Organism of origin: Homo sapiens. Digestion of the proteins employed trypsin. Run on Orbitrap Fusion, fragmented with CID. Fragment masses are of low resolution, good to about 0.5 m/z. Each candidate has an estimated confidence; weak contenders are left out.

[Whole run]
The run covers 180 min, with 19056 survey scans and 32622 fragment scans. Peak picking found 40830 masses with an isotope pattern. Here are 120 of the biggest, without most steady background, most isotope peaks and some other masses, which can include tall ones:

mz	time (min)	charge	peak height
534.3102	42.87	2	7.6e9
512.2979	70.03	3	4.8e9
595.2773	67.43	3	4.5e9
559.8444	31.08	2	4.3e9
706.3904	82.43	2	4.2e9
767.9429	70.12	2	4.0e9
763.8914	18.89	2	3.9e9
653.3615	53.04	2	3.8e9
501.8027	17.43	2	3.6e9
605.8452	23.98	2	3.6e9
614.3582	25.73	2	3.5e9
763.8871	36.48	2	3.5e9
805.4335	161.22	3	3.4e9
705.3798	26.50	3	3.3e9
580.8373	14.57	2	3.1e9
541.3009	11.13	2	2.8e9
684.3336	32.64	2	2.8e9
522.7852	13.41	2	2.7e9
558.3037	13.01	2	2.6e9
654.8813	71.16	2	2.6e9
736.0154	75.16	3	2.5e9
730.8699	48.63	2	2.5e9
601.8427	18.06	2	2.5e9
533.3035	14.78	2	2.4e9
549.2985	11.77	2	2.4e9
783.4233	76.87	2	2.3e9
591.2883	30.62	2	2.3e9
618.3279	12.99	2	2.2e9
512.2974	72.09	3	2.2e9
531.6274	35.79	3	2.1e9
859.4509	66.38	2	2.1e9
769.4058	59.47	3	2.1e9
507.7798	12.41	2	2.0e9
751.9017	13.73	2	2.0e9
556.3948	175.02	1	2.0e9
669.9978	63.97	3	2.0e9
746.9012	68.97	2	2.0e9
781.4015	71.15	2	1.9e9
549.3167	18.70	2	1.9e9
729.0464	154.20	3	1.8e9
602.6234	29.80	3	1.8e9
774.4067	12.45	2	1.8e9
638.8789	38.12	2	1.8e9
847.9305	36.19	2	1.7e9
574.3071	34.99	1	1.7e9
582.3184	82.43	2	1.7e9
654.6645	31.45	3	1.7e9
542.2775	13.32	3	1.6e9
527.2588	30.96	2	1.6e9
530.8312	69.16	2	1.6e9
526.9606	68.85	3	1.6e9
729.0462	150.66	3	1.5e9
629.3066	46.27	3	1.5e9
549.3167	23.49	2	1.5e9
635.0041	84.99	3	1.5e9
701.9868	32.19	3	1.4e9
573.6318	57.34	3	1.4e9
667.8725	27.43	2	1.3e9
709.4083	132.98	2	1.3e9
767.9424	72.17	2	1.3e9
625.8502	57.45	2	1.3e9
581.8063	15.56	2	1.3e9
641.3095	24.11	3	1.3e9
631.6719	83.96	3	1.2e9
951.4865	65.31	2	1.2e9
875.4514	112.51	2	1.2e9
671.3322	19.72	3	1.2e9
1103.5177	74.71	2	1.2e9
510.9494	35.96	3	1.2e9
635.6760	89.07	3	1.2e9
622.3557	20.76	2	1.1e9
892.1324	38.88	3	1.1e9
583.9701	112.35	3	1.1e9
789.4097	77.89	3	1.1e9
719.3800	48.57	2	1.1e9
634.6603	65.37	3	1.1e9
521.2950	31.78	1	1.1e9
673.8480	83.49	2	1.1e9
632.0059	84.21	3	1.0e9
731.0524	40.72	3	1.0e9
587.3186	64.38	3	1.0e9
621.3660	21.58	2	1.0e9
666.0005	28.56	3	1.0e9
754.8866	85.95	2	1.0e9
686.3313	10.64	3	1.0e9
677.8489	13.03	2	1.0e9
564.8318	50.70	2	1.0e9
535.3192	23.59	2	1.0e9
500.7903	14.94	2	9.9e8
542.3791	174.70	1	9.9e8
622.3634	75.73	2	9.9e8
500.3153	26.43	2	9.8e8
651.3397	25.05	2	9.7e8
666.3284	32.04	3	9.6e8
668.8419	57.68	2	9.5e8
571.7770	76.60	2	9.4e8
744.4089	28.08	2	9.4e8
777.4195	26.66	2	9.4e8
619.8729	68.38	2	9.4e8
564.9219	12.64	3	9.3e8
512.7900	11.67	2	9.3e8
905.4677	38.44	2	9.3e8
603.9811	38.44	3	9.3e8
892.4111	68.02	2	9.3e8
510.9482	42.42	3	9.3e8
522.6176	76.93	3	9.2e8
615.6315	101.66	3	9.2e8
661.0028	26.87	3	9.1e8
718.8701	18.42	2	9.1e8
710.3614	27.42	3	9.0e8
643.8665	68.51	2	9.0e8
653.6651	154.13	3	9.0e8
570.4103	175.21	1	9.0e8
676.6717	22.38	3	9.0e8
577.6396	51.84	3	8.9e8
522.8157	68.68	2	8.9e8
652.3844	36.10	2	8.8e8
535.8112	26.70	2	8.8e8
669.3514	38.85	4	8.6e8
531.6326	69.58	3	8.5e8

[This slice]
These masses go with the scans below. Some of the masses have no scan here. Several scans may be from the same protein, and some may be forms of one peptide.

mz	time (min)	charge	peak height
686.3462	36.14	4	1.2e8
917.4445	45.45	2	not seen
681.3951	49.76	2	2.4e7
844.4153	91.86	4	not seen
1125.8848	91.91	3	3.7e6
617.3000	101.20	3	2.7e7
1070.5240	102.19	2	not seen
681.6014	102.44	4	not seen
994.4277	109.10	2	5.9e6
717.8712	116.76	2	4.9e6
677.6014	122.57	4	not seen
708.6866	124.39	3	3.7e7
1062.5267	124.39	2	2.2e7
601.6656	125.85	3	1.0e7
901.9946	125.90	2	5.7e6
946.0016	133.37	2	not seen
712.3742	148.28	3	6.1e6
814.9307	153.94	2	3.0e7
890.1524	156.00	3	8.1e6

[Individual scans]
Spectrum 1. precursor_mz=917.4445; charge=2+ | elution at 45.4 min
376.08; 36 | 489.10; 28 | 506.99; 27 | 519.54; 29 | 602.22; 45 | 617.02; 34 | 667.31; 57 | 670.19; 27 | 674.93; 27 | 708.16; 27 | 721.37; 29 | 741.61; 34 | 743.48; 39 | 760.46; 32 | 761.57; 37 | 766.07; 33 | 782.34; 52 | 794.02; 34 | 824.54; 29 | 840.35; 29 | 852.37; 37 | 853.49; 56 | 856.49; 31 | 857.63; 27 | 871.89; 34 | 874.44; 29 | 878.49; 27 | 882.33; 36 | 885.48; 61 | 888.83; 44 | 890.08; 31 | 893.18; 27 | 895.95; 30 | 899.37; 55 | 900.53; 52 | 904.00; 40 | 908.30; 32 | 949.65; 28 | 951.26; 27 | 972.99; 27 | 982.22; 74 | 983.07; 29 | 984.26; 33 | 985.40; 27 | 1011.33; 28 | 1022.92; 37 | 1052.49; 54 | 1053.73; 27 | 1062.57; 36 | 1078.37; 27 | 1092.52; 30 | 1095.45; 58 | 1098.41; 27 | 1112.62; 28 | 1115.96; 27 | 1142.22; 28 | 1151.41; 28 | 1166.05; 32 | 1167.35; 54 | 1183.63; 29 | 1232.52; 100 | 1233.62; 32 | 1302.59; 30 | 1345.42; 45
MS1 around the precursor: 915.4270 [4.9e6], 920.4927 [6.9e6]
Fragment ions: 376.08 is y_1 | 667.31 is y_3 | 782.34 is y_4 | 982.22 is y_6 | 1095.45 is y_7 | 1232.52 is y_8 | 617.02 is y_8^2 | 1345.42 is y_9 | 489.10 is b_4 | 602.22 is b_5 | 852.37 is b_7 | 1052.49 is b_9 | 1167.35 is b_10 | 1078.37 is y_7-NH3 | 908.30 is parent-H2O^2 | 983.07 is y_6 iso1 | 1233.62 is y_8 iso1
Interpretation: YSTHLHLAEDC(+57.02)MK(+229.16), 99%
Protein: Syntaxin-binding protein 1 (STXBP1, P61764)

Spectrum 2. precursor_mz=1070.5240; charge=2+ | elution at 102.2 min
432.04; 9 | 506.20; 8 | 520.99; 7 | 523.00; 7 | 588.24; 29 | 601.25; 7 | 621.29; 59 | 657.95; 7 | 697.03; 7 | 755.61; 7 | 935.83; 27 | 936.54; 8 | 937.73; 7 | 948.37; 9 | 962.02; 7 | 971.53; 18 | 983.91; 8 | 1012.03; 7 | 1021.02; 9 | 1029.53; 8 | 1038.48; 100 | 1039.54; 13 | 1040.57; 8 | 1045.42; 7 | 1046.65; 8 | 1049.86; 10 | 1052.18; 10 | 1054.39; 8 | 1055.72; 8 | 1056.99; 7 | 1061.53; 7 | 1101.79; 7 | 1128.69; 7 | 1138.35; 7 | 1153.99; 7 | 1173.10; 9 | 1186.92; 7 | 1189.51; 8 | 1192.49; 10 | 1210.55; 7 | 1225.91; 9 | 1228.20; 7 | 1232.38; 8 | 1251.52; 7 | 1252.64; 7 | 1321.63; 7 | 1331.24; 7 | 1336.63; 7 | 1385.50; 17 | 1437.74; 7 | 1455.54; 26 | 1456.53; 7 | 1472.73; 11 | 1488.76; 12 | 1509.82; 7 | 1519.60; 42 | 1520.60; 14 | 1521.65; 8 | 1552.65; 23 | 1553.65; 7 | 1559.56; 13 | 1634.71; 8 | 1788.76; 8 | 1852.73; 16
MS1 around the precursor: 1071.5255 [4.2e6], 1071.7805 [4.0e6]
Fragment ions: 588.24 is y_5 | 1192.49 is y_11 | 1519.60 is y_14 | 1634.71 is y_15 | 506.20 is b_2 | 621.29 is b_3 | 948.37 is b_6 | 1251.52 is b_9 | 1437.74 is b_11 | 1552.65 is b_12 | 1852.73 is b_15 | 1061.53 is parent-H2O^2 | 1520.60 is y_14 iso1 | 1553.65 is b_12 iso1
Interpretation: (+229.16)-LYDPTEGM(+15.99)VSVDGQDIR, 99%
Protein: ATP-dependent translocase ABCB1 (ABCB1, P08183)

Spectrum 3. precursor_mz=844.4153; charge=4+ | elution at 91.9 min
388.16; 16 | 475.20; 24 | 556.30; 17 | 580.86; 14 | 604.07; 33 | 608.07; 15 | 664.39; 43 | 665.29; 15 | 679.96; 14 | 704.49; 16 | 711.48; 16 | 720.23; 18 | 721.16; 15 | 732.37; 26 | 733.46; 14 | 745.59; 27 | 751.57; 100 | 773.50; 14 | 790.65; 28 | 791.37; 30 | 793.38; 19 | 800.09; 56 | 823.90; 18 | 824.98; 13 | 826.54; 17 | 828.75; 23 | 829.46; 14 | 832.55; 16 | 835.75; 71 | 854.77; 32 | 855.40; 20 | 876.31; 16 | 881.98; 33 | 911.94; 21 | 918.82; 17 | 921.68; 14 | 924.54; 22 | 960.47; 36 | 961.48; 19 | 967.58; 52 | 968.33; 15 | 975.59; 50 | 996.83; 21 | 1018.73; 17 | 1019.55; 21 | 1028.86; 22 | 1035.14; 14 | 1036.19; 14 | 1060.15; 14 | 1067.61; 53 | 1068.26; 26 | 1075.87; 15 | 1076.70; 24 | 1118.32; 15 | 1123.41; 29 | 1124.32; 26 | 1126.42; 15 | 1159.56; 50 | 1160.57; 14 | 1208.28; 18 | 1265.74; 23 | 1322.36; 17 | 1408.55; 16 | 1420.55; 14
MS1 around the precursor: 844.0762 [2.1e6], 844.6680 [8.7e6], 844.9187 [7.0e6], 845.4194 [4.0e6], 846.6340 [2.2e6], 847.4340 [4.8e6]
Fragment ions: 388.16 is y_3 | 475.20 is y_4 | 604.07 is y_5 | 732.37 is y_6 | 960.47 is y_8 | 1123.41 is y_9 | 664.39 is b_10^2 | 791.37 is b_13^2 | 854.77 is b_14^2 | 911.94 is b_15^2 | 975.59 is b_16^2 | 1075.87 is b_18^2 | 1126.42 is b_19^2 | 1208.28 is b_20^2 | 1265.74 is b_21^2 | 1322.36 is b_22^2 | 1408.55 is y_12-NH3 | 733.46 is y_6 iso1 | 1124.32 is y_9 iso1
Interpretation: (+229.16)-FEGEPATHTQPGVQLQSNTYDLQESNVR, 99%
Protein: Septin-6 (SEPTIN6, Q14141)

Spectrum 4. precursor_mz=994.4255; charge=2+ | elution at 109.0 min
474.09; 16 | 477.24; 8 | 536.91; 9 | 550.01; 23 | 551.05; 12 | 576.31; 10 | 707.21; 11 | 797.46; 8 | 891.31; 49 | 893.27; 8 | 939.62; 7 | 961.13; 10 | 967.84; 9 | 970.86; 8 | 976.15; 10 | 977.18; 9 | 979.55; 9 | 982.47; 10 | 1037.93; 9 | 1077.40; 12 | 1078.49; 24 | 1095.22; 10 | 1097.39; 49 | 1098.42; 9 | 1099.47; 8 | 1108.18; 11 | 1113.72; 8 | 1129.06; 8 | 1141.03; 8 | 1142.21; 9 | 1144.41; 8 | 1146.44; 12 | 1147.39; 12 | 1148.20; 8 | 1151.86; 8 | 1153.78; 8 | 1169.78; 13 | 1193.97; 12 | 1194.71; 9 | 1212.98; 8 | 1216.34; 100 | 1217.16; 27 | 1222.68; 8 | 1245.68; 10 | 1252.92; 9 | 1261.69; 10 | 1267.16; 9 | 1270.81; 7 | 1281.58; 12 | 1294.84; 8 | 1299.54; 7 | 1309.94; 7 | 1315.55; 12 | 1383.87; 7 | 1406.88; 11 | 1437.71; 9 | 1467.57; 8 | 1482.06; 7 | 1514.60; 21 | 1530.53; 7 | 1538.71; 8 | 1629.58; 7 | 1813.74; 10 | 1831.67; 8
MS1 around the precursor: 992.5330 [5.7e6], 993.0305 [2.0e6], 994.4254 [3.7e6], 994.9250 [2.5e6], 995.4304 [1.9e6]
Fragment ions: 707.21 is y_5 | 893.27 is y_6 | 1097.39 is y_8 | 1299.54 is y_10 | 1514.60 is y_12 | 1629.58 is y_13 | 474.09 is b_2 | 891.31 is b_6 | 1095.22 is b_8 | 1281.58 is b_9 | 1467.57 is b_10 | 1538.71 is b_11 | 1813.74 is b_13 | 1077.40 is b_8-H2O | 1078.49 is b_8-NH3 | 1098.42 is y_8 iso1
Interpretation: (+229.16)-EDSQSDGFWWAC(+57.02)DR, 99%
Protein: High affinity cAMP-specific and IBMX-insensitive 3',5'-cyclic phosphodiesterase 8B (PDE8B, O95263)

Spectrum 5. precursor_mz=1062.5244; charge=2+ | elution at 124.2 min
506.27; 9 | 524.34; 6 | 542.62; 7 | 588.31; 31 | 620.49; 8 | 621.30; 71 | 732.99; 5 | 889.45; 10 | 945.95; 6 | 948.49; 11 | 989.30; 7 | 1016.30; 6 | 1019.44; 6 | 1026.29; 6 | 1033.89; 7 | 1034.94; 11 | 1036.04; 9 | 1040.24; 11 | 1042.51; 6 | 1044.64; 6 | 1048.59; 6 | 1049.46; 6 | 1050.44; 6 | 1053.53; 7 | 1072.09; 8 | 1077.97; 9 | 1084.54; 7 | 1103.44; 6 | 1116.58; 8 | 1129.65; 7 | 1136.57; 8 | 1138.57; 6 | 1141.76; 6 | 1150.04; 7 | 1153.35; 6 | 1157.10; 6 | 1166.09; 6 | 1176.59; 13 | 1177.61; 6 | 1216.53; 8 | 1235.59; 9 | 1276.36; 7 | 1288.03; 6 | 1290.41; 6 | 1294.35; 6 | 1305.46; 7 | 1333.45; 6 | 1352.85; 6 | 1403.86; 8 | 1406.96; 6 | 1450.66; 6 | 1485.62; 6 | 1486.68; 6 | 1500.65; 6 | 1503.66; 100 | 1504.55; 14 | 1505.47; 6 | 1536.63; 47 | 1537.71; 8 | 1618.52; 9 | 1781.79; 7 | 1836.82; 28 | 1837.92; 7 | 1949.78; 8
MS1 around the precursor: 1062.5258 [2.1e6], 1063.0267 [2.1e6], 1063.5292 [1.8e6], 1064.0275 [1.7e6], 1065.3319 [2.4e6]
Compared with scan 2, this peptide measures about 16.00 Da lighter. Recurring here: scan 2's b_2, b_3, b_6 and y_5. Shifted by that mass: that scan's b_9 to 1235.59, b_12 to 1536.63, b_15 to 1836.82, y_11 to 1176.59, y_14 to 1503.66.
Fragment ions: 588.31 is y_5 | 889.45 is y_8 | 1176.59 is y_11 | 1503.66 is y_14 | 1618.52 is y_15 | 1781.79 is y_16 | 506.27 is b_2 | 621.30 is b_3 | 948.49 is b_6 | 1136.57 is b_8 | 1235.59 is b_9 | 1536.63 is b_12 | 1836.82 is b_15 | 1949.78 is b_16 | 1485.62 is y_14-H2O | 1486.68 is y_14-NH3 | 1053.53 is parent-H2O^2 | 1177.61 is y_11 iso1 | 1504.55 is y_14 iso1 | 1537.71 is b_12 iso1 | 1837.92 is b_15 iso1
Interpretation: (+229.16)-LYDPTEGMVSVDGQDIR, 99%
Protein: ATP-dependent translocase ABCB1 (ABCB1, P08183)

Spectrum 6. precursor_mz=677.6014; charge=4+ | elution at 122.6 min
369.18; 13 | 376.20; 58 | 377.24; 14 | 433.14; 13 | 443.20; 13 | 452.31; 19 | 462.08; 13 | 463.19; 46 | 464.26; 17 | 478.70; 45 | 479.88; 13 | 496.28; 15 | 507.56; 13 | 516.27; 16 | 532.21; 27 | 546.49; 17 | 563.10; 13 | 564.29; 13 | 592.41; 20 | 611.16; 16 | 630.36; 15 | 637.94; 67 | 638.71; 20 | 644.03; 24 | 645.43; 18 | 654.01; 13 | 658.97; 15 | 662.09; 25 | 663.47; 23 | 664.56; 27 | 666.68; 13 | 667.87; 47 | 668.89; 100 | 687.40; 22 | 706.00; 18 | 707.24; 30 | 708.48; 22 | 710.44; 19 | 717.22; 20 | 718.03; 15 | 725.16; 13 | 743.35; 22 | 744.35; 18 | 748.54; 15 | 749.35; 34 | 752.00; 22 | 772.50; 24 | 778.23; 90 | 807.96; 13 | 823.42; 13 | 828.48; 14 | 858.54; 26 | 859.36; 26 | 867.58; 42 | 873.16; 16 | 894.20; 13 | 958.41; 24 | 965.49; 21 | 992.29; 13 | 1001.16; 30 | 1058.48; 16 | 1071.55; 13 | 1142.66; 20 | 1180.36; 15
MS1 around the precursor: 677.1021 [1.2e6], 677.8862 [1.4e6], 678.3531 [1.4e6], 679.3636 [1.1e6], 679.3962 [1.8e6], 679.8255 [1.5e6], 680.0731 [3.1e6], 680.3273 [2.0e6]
Fragment ions: 376.20 is y_1 | 463.19 is y_2 | 592.41 is y_3 | 707.24 is y_4 | 778.23 is y_5 | 667.87 is y_10^2 | 717.22 is y_11^2 | 867.58 is y_14^2 | 637.94 is b_10^2 | 687.40 is b_11^2 | 752.00 is b_12^2 | 873.16 is b_14^2 | 965.49 is b_16^2 | 1001.16 is b_17^2 | 1058.48 is b_18^2 | 377.24 is y_1 iso1 | 464.26 is y_2 iso1
Interpretation: (+229.16)-LVTMQTAGNEVELENAADESK(+229.16), 90%
Protein: ATP-dependent translocase ABCB1 (ABCB1, P08183)

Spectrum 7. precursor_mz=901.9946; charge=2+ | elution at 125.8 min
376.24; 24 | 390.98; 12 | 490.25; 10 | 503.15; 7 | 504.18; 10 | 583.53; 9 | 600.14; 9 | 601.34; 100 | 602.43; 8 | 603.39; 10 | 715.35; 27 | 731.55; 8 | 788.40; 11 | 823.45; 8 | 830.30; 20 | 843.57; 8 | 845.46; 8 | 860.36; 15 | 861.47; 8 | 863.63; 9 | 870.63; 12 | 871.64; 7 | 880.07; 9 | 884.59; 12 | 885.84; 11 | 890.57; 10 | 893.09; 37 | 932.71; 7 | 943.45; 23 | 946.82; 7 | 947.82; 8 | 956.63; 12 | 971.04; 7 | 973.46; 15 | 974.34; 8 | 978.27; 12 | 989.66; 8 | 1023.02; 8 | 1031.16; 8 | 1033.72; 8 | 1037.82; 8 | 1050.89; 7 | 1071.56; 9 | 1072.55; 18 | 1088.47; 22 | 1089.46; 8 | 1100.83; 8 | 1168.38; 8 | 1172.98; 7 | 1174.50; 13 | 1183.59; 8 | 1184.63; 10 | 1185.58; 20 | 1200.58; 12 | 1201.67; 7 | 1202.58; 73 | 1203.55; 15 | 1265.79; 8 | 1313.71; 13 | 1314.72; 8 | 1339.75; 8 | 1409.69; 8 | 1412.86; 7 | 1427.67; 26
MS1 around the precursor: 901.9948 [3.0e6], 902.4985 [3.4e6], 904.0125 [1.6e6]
Fragment ions: 376.24 is y_1 | 504.18 is y_3 | 601.34 is y_4 | 715.35 is y_5 | 830.30 is y_6 | 943.45 is y_7 | 1072.55 is y_8 | 1200.58 is y_9 | 1313.71 is y_10 | 1412.86 is y_11 | 788.40 is y_12^2 | 390.98 is b_3 | 490.25 is b_4 | 603.39 is b_5 | 860.36 is b_7 | 973.46 is b_8 | 1088.47 is b_9 | 1202.58 is b_10 | 1427.67 is b_13 | 1183.59 is y_9-NH3 | 1071.56 is b_9-NH3 | 1185.58 is b_10-NH3 | 1409.69 is b_13-H2O | 1174.50 is a_10 | 893.09 is parent-H2O^2 | 602.43 is y_4 iso1 | 861.47 is b_7 iso1 | 974.34 is b_8 iso1 | 1089.46 is b_9 iso1 | 1201.67 is y_9 iso1 | 1203.55 is b_10 iso1 | 1314.72 is y_10 iso1
Interpretation: NIYVLQELDNPGAK(+229.16), 99%
Protein: X-ray repair cross-complementing protein 6 (XRCC6, P12956)

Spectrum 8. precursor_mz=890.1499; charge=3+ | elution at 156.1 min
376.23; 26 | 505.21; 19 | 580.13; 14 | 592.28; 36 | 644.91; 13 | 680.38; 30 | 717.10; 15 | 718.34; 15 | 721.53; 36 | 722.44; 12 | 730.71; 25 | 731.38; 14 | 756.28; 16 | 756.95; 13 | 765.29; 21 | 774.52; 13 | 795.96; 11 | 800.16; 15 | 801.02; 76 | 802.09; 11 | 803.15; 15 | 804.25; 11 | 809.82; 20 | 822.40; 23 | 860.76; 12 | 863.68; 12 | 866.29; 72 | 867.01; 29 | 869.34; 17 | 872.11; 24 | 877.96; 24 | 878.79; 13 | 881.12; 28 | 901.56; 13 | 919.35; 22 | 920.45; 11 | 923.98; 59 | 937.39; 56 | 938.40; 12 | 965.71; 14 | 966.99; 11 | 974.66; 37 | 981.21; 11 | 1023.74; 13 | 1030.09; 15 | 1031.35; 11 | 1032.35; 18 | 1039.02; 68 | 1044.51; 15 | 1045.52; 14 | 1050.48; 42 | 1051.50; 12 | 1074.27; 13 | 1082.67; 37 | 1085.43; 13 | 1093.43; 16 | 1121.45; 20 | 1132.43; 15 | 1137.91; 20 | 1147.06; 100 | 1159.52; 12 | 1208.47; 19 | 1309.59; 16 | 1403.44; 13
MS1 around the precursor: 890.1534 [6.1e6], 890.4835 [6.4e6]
Fragment ions: 376.23 is y_1 | 505.21 is y_2 | 822.40 is y_5 | 937.39 is y_6 | 1050.48 is y_7 | 1121.45 is y_8 | 1208.47 is y_9 | 1309.59 is y_10 | 869.34 is y_14^2 | 1044.51 is b_7 | 1159.52 is b_8 | 644.91 is b_9^2 | 680.38 is b_10^2 | 730.71 is b_11^2 | 774.52 is b_12^2 | 809.82 is b_13^2 | 866.29 is b_14^2 | 923.98 is b_15^2 | 974.66 is b_16^2 | 1082.67 is b_18^2 | 1147.06 is b_19^2 | 919.35 is y_6-H2O | 801.02 is b_13-H2O^2 | 592.28 is y_3 or b_3 | 1030.09 is b_17-H2O^2 or y_17-H2O^2 | 1039.02 is y_17^2 or b_17^2 | 920.45 is y_6-H2O iso1 | 938.40 is y_6 iso1 | 1051.50 is y_7 iso1
Interpretation: (+229.16)-QPHILLLDEATSALDTESEK(+229.16), 99%
Protein: ATP-dependent translocase ABCB1 (ABCB1, P08183)

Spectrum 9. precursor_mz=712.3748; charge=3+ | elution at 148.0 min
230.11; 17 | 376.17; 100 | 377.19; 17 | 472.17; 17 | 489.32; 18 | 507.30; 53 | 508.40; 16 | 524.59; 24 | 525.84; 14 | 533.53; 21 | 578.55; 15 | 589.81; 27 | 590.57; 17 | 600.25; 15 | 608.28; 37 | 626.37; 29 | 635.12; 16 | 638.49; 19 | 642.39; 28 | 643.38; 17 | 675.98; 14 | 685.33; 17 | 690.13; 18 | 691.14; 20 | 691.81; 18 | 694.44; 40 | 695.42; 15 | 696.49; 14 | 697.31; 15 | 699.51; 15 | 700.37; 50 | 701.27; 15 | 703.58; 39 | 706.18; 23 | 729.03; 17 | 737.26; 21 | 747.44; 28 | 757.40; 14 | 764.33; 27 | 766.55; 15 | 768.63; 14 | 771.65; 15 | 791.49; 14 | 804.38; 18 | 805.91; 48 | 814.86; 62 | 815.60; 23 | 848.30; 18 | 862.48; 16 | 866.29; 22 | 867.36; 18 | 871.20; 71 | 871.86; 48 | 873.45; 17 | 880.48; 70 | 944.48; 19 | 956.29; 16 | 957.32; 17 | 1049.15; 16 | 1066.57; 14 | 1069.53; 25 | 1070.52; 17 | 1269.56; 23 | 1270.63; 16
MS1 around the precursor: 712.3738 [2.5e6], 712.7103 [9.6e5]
Fragment ions: 376.17 is y_1 | 507.30 is y_2 | 608.28 is y_3 | 737.26 is y_4 | 866.29 is y_5 | 1066.57 is y_7 | 703.58 is y_10^2 | 768.63 is y_11^2 | 230.11 is b_2 | 472.17 is b_4 | 600.25 is b_5 | 956.29 is b_8 | 1069.53 is b_9 | 1269.56 is b_11 | 635.12 is b_11^2 | 764.33 is b_13^2 | 814.86 is b_14^2 | 880.48 is b_15^2 | 848.30 is y_5-H2O | 626.37 is b_11-H2O^2 | 805.91 is b_14-H2O^2 | 871.20 is b_15-H2O^2 | 377.19 is y_1 iso1 | 508.40 is y_2 iso1 | 1070.52 is b_9 iso1 | 1270.63 is b_11 iso1
Interpretation: TQEIQENLLSLEETMK(+229.16), 99%
Protein: Rho guanine nucleotide exchange factor 1 (ARHGEF1, Q92888)

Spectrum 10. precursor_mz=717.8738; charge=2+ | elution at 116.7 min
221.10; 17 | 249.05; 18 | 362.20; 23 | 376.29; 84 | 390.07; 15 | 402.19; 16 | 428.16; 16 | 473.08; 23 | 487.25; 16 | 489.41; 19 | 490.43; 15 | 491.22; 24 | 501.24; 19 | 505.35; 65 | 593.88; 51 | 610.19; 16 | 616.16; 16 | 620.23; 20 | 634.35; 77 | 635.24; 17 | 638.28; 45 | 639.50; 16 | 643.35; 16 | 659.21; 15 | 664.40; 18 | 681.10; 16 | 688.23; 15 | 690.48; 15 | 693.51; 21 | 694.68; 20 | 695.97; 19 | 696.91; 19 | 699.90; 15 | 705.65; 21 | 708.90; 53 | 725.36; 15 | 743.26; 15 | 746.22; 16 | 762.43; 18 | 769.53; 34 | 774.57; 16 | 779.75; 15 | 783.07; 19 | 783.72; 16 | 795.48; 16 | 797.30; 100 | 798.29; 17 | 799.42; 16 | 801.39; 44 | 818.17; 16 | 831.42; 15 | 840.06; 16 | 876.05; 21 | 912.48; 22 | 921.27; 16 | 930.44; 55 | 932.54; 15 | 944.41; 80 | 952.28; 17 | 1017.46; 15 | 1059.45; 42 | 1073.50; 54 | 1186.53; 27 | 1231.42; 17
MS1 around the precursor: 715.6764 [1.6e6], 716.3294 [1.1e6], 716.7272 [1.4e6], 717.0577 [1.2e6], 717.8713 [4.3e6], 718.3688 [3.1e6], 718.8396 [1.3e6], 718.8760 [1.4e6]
Fragment ions: 376.29 is y_1 | 505.35 is y_2 | 634.35 is y_3 | 797.30 is y_4 | 944.41 is y_5 | 1073.50 is y_6 | 1186.53 is y_7 | 593.88 is y_7^2 | 249.05 is b_2 | 362.20 is b_3 | 491.22 is b_4 | 638.28 is b_5 | 801.39 is b_6 | 930.44 is b_7 | 1059.45 is b_8 | 487.25 is y_2-H2O | 620.23 is b_5-H2O | 912.48 is b_7-H2O | 221.10 is a_2 | 708.90 is parent-H2O^2 | 635.24 is y_3 iso1 | 798.29 is y_4 iso1
Interpretation: TFLEFYEEK(+229.16), 99%
Protein: mRNA cap guanine-N(7) methyltransferase (RNMT, O43148)

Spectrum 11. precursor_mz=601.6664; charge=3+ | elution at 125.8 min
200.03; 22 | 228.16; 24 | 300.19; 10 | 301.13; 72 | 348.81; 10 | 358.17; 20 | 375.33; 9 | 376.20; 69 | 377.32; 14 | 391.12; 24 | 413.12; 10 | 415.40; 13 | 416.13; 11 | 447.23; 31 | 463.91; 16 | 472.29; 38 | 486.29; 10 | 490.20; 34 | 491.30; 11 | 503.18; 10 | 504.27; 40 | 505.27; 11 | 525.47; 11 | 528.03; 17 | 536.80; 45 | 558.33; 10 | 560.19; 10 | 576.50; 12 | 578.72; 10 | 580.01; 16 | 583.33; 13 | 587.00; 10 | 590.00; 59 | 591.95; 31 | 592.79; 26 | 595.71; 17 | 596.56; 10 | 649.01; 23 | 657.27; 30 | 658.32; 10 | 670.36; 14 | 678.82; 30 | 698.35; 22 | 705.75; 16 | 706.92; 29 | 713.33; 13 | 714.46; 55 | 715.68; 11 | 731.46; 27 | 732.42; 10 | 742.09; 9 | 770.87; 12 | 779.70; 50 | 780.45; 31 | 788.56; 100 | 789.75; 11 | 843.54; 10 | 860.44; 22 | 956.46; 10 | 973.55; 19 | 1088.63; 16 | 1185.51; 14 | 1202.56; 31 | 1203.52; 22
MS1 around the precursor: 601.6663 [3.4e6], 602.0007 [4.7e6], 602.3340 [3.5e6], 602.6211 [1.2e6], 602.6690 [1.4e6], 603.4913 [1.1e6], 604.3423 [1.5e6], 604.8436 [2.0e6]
Same neutral mass as scan 7, in a different charge state and at about the same time. The peaks in common include scan 7's b_4, b_7, b_8, b_9, b_10, y_1, y_3 and y_12^2.
Fragment ions: 376.20 is y_1 | 447.23 is y_2 | 504.27 is y_3 | 301.13 is y_4^2 | 472.29 is y_7^2 | 536.80 is y_8^2 | 657.27 is y_10^2 | 706.92 is y_11^2 | 788.56 is y_12^2 | 228.16 is b_2 | 391.12 is b_3 | 490.20 is b_4 | 731.46 is b_6 | 860.44 is b_7 | 973.55 is b_8 | 1088.63 is b_9 | 1202.56 is b_10 | 678.82 is b_12^2 | 714.46 is b_13^2 | 486.29 is y_3-H2O | 583.33 is y_4-H2O | 713.33 is b_6-H2O | 200.03 is a_2 | 358.17 is y_1-H2O or y_5^2 | 595.71 is parent-H2O^3 | 377.32 is y_1 iso1 | 491.30 is b_4 iso1 | 505.27 is y_3 iso1 | 732.42 is b_6 iso1 | 1203.52 is b_10 iso1
Interpretation: NIYVLQELDNPGAK(+229.16), 99%
Protein: X-ray repair cross-complementing protein 6 (XRCC6, P12956)

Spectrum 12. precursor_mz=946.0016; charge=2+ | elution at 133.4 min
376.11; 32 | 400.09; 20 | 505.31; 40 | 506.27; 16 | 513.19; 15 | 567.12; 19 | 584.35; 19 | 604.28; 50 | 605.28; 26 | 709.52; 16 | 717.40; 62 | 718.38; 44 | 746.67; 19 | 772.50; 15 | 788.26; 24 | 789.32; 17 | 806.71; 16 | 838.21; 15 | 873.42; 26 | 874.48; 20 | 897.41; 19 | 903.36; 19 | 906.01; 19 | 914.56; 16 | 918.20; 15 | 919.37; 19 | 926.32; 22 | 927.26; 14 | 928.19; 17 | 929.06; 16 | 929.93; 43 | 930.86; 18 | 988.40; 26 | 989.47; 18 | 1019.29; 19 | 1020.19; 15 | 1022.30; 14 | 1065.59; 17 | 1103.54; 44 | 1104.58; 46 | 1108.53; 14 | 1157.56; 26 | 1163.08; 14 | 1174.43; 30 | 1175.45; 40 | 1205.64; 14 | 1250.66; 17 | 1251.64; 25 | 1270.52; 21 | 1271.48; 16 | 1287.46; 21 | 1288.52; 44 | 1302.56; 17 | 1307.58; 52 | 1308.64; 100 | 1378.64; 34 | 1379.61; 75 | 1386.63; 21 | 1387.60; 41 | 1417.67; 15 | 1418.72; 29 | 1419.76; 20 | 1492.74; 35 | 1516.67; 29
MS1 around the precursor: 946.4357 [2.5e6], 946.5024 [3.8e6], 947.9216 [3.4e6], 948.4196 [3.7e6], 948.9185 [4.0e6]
Fragment ions: 376.11 is y_1 | 505.31 is y_2 | 604.28 is y_3 | 717.40 is y_4 | 873.42 is y_6 | 988.40 is y_7 | 1103.54 is y_8 | 1250.66 is y_9 | 1307.58 is y_10 | 1378.64 is y_11 | 400.09 is b_4 | 513.19 is b_5 | 584.35 is b_6 | 788.26 is b_8 | 903.36 is b_9 | 1174.43 is b_12 | 1287.46 is b_13 | 1386.63 is b_14 | 567.12 is b_6-NH3 | 1270.52 is b_13-NH3 | 506.27 is y_2 iso1 | 605.28 is y_3 iso1 | 989.47 is y_7 iso1 | 1271.48 is b_13-NH3 iso1
Interpretation: NADVIAGFDDGVIVEK(+229.16), 99%
Protein: ATP-dependent translocase ABCB1 (ABCB1, P08183)

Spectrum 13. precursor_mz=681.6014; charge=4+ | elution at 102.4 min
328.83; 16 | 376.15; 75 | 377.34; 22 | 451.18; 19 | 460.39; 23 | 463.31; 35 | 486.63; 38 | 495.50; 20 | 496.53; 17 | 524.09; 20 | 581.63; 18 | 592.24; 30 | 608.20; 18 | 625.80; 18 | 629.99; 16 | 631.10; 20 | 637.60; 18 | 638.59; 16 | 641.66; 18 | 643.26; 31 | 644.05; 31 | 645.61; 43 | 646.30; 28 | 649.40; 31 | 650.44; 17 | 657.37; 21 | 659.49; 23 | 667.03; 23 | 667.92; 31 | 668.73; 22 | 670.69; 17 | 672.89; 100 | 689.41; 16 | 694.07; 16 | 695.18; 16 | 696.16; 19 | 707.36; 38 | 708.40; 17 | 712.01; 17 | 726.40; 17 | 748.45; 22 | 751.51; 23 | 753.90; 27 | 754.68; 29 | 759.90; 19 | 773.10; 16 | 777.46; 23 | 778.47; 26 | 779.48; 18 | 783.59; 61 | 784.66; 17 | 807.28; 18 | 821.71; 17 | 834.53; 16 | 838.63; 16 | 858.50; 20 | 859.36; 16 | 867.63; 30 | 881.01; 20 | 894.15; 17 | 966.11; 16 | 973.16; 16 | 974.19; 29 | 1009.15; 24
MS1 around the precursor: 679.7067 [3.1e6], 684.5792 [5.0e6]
Against scan 6, the neutral mass is about 16.00 Da heavier. Recurring here: that scan's y_1, y_2, y_3, y_4, y_5, y_10^2 and y_14^2. Shifted by that mass, divided by the ion's charge: scan 6's b_10^2 to 645.61, b_12^2 to 759.90, b_14^2 to 881.01.
Fragment ions: 376.15 is y_1 | 463.31 is y_2 | 592.24 is y_3 | 707.36 is y_4 | 778.47 is y_5 | 667.92 is y_10^2 | 867.63 is y_14^2 | 645.61 is b_10^2 | 759.90 is b_12^2 | 881.01 is b_14^2 | 377.34 is y_1 iso1 | 708.40 is y_4 iso1
Interpretation: (+229.16)-LVTM(+15.99)QTAGNEVELENAADESK(+229.16), 90%
Protein: ATP-dependent translocase ABCB1 (ABCB1, P08183)

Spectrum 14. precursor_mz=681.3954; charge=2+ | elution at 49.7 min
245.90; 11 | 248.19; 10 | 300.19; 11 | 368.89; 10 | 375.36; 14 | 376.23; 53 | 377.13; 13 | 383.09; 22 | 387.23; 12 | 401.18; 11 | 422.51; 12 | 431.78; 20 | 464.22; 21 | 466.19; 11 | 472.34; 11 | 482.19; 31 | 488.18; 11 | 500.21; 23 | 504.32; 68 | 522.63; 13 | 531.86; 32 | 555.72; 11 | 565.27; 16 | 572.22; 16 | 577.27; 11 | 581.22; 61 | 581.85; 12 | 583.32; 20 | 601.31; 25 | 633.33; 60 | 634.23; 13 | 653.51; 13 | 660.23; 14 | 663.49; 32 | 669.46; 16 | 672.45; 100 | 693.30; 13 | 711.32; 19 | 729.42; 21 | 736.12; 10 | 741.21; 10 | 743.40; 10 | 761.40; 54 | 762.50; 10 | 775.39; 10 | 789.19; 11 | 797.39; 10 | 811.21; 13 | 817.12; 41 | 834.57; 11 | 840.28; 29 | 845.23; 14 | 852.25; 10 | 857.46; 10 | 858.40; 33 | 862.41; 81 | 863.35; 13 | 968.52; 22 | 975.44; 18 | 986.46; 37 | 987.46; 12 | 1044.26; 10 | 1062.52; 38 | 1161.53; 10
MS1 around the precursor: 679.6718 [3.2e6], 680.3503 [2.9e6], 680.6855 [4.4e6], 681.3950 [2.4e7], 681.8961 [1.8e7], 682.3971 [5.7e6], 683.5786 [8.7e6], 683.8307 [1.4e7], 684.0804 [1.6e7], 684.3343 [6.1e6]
Fragment ions: 376.23 is y_1 | 504.32 is y_2 | 633.33 is y_3 | 761.40 is y_4 | 862.41 is y_5 | 431.78 is y_5^2 | 975.44 is y_6 | 1062.52 is y_7 | 531.86 is y_7^2 | 1161.53 is y_8 | 581.22 is y_8^2 | 300.19 is b_3 | 387.23 is b_4 | 500.21 is b_5 | 601.31 is b_6 | 729.42 is b_7 | 858.40 is b_8 | 986.46 is b_9 | 743.40 is y_4-H2O | 482.19 is b_5-H2O | 583.32 is b_6-H2O | 711.32 is b_7-H2O | 968.52 is b_9-H2O | 672.45 is parent-H2O^2 | 377.13 is y_1 iso1 | 634.23 is y_3 iso1 | 762.50 is y_4 iso1 | 863.35 is y_5 iso1 | 987.46 is b_9 iso1
Interpretation: TVVSLTQEQK(+229.16), 99%
Protein: ATP-dependent translocase ABCB1 (ABCB1, P08183)

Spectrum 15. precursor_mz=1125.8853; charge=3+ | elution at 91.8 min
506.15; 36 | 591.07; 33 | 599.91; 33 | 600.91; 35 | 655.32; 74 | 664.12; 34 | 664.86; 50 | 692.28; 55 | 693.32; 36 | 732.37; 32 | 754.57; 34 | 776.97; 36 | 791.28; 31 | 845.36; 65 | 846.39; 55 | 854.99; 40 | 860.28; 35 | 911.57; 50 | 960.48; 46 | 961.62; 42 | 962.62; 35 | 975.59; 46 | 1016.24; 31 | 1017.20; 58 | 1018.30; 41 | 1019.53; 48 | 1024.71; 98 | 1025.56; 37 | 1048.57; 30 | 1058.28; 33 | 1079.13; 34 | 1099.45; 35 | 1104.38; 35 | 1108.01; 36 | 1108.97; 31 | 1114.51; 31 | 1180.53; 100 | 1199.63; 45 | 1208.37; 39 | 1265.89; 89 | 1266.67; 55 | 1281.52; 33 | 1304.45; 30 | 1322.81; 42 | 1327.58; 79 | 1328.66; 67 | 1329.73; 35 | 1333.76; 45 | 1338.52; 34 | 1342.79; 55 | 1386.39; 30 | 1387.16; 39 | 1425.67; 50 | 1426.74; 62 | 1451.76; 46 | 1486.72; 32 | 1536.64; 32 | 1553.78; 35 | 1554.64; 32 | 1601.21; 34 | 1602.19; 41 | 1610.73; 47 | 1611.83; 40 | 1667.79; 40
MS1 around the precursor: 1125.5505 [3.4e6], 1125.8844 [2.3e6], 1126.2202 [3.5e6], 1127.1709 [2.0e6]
Compared with scan 3, this peptide measures about 1.00 Da heavier. Recurring here: that scan's b_14^2, b_15^2, b_22^2, y_6 and y_8.
Fragment ions: 732.37 is y_6 | 845.36 is y_7 | 960.48 is y_8 | 1338.52 is y_11 | 1425.67 is y_12 | 1667.79 is y_14 | 1208.37 is y_21^2 | 1342.79 is y_24^2 | 506.15 is b_2 | 692.28 is b_4 | 1199.63 is b_9 | 1327.58 is b_10 | 854.99 is b_14^2 | 911.57 is b_15^2 | 1019.53 is b_17^2 | 1322.81 is b_22^2 | 1387.16 is b_23^2 | 1601.21 is b_27^2 | 1328.66 is b_10 iso1
Interpretation: (+229.16)-FEGEPATHTQPGVQLQ(+0.98)SNTYDLQESNVR, 70% or (+229.16)-FEGEPATHTQPGVQLQSNTYDLQESNVR isolated at M+1, 10% or (+229.16)-FEGEPATHTQPGVQLQSN(+0.98)TYDLQESNVR, 5%
Protein: Septin-6 (SEPTIN6, Q14141)

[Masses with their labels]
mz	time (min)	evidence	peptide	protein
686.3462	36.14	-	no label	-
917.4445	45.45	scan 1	YSTHLHLAEDC(+57.02)MK(+229.16)	STXBP1
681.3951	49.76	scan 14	TVVSLTQEQK(+229.16)	ABCB1
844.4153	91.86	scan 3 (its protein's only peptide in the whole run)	(+229.16)-FEGEPATHTQPGVQLQSNTYDLQESNVR	SEPTIN6 (rests on one peptide)
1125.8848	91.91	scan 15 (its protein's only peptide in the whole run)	(+229.16)-FEGEPATHTQPGVQLQ(+0.98)SNTYDLQESNVR (modification uncertain)	SEPTIN6 (rests on one peptide)
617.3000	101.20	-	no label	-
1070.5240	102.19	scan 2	(+229.16)-LYDPTEGM(+15.99)VSVDGQDIR	ABCB1
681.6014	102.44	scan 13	(+229.16)-LVTM(+15.99)QTAGNEVELENAADESK(+229.16)	ABCB1
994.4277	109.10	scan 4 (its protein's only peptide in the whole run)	(+229.16)-EDSQSDGFWWAC(+57.02)DR	PDE8B (rests on one peptide)
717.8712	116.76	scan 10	TFLEFYEEK(+229.16)	RNMT
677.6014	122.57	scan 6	(+229.16)-LVTMQTAGNEVELENAADESK(+229.16)	ABCB1
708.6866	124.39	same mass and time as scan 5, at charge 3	(+229.16)-LYDPTEGMVSVDGQDIR	ABCB1
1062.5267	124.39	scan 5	(+229.16)-LYDPTEGMVSVDGQDIR	ABCB1
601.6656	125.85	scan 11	NIYVLQELDNPGAK(+229.16)	XRCC6
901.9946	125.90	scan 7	NIYVLQELDNPGAK(+229.16)	XRCC6
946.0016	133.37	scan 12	NADVIAGFDDGVIVEK(+229.16)	ABCB1
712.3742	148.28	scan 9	TQEIQENLLSLEETMK(+229.16)	ARHGEF1
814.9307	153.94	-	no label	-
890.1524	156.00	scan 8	(+229.16)-QPHILLLDEATSALDTESEK(+229.16)	ABCB1

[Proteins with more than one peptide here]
- Scans 2, 5, 6, 8, 12, 13 and 14: 5 peptides of ATP-dependent translocase ABCB1 (ABCB1, P08183). These scans cover residues 443-459, 594-609, 625-645, 906-915 and 1193-1212 of its 1280 residues.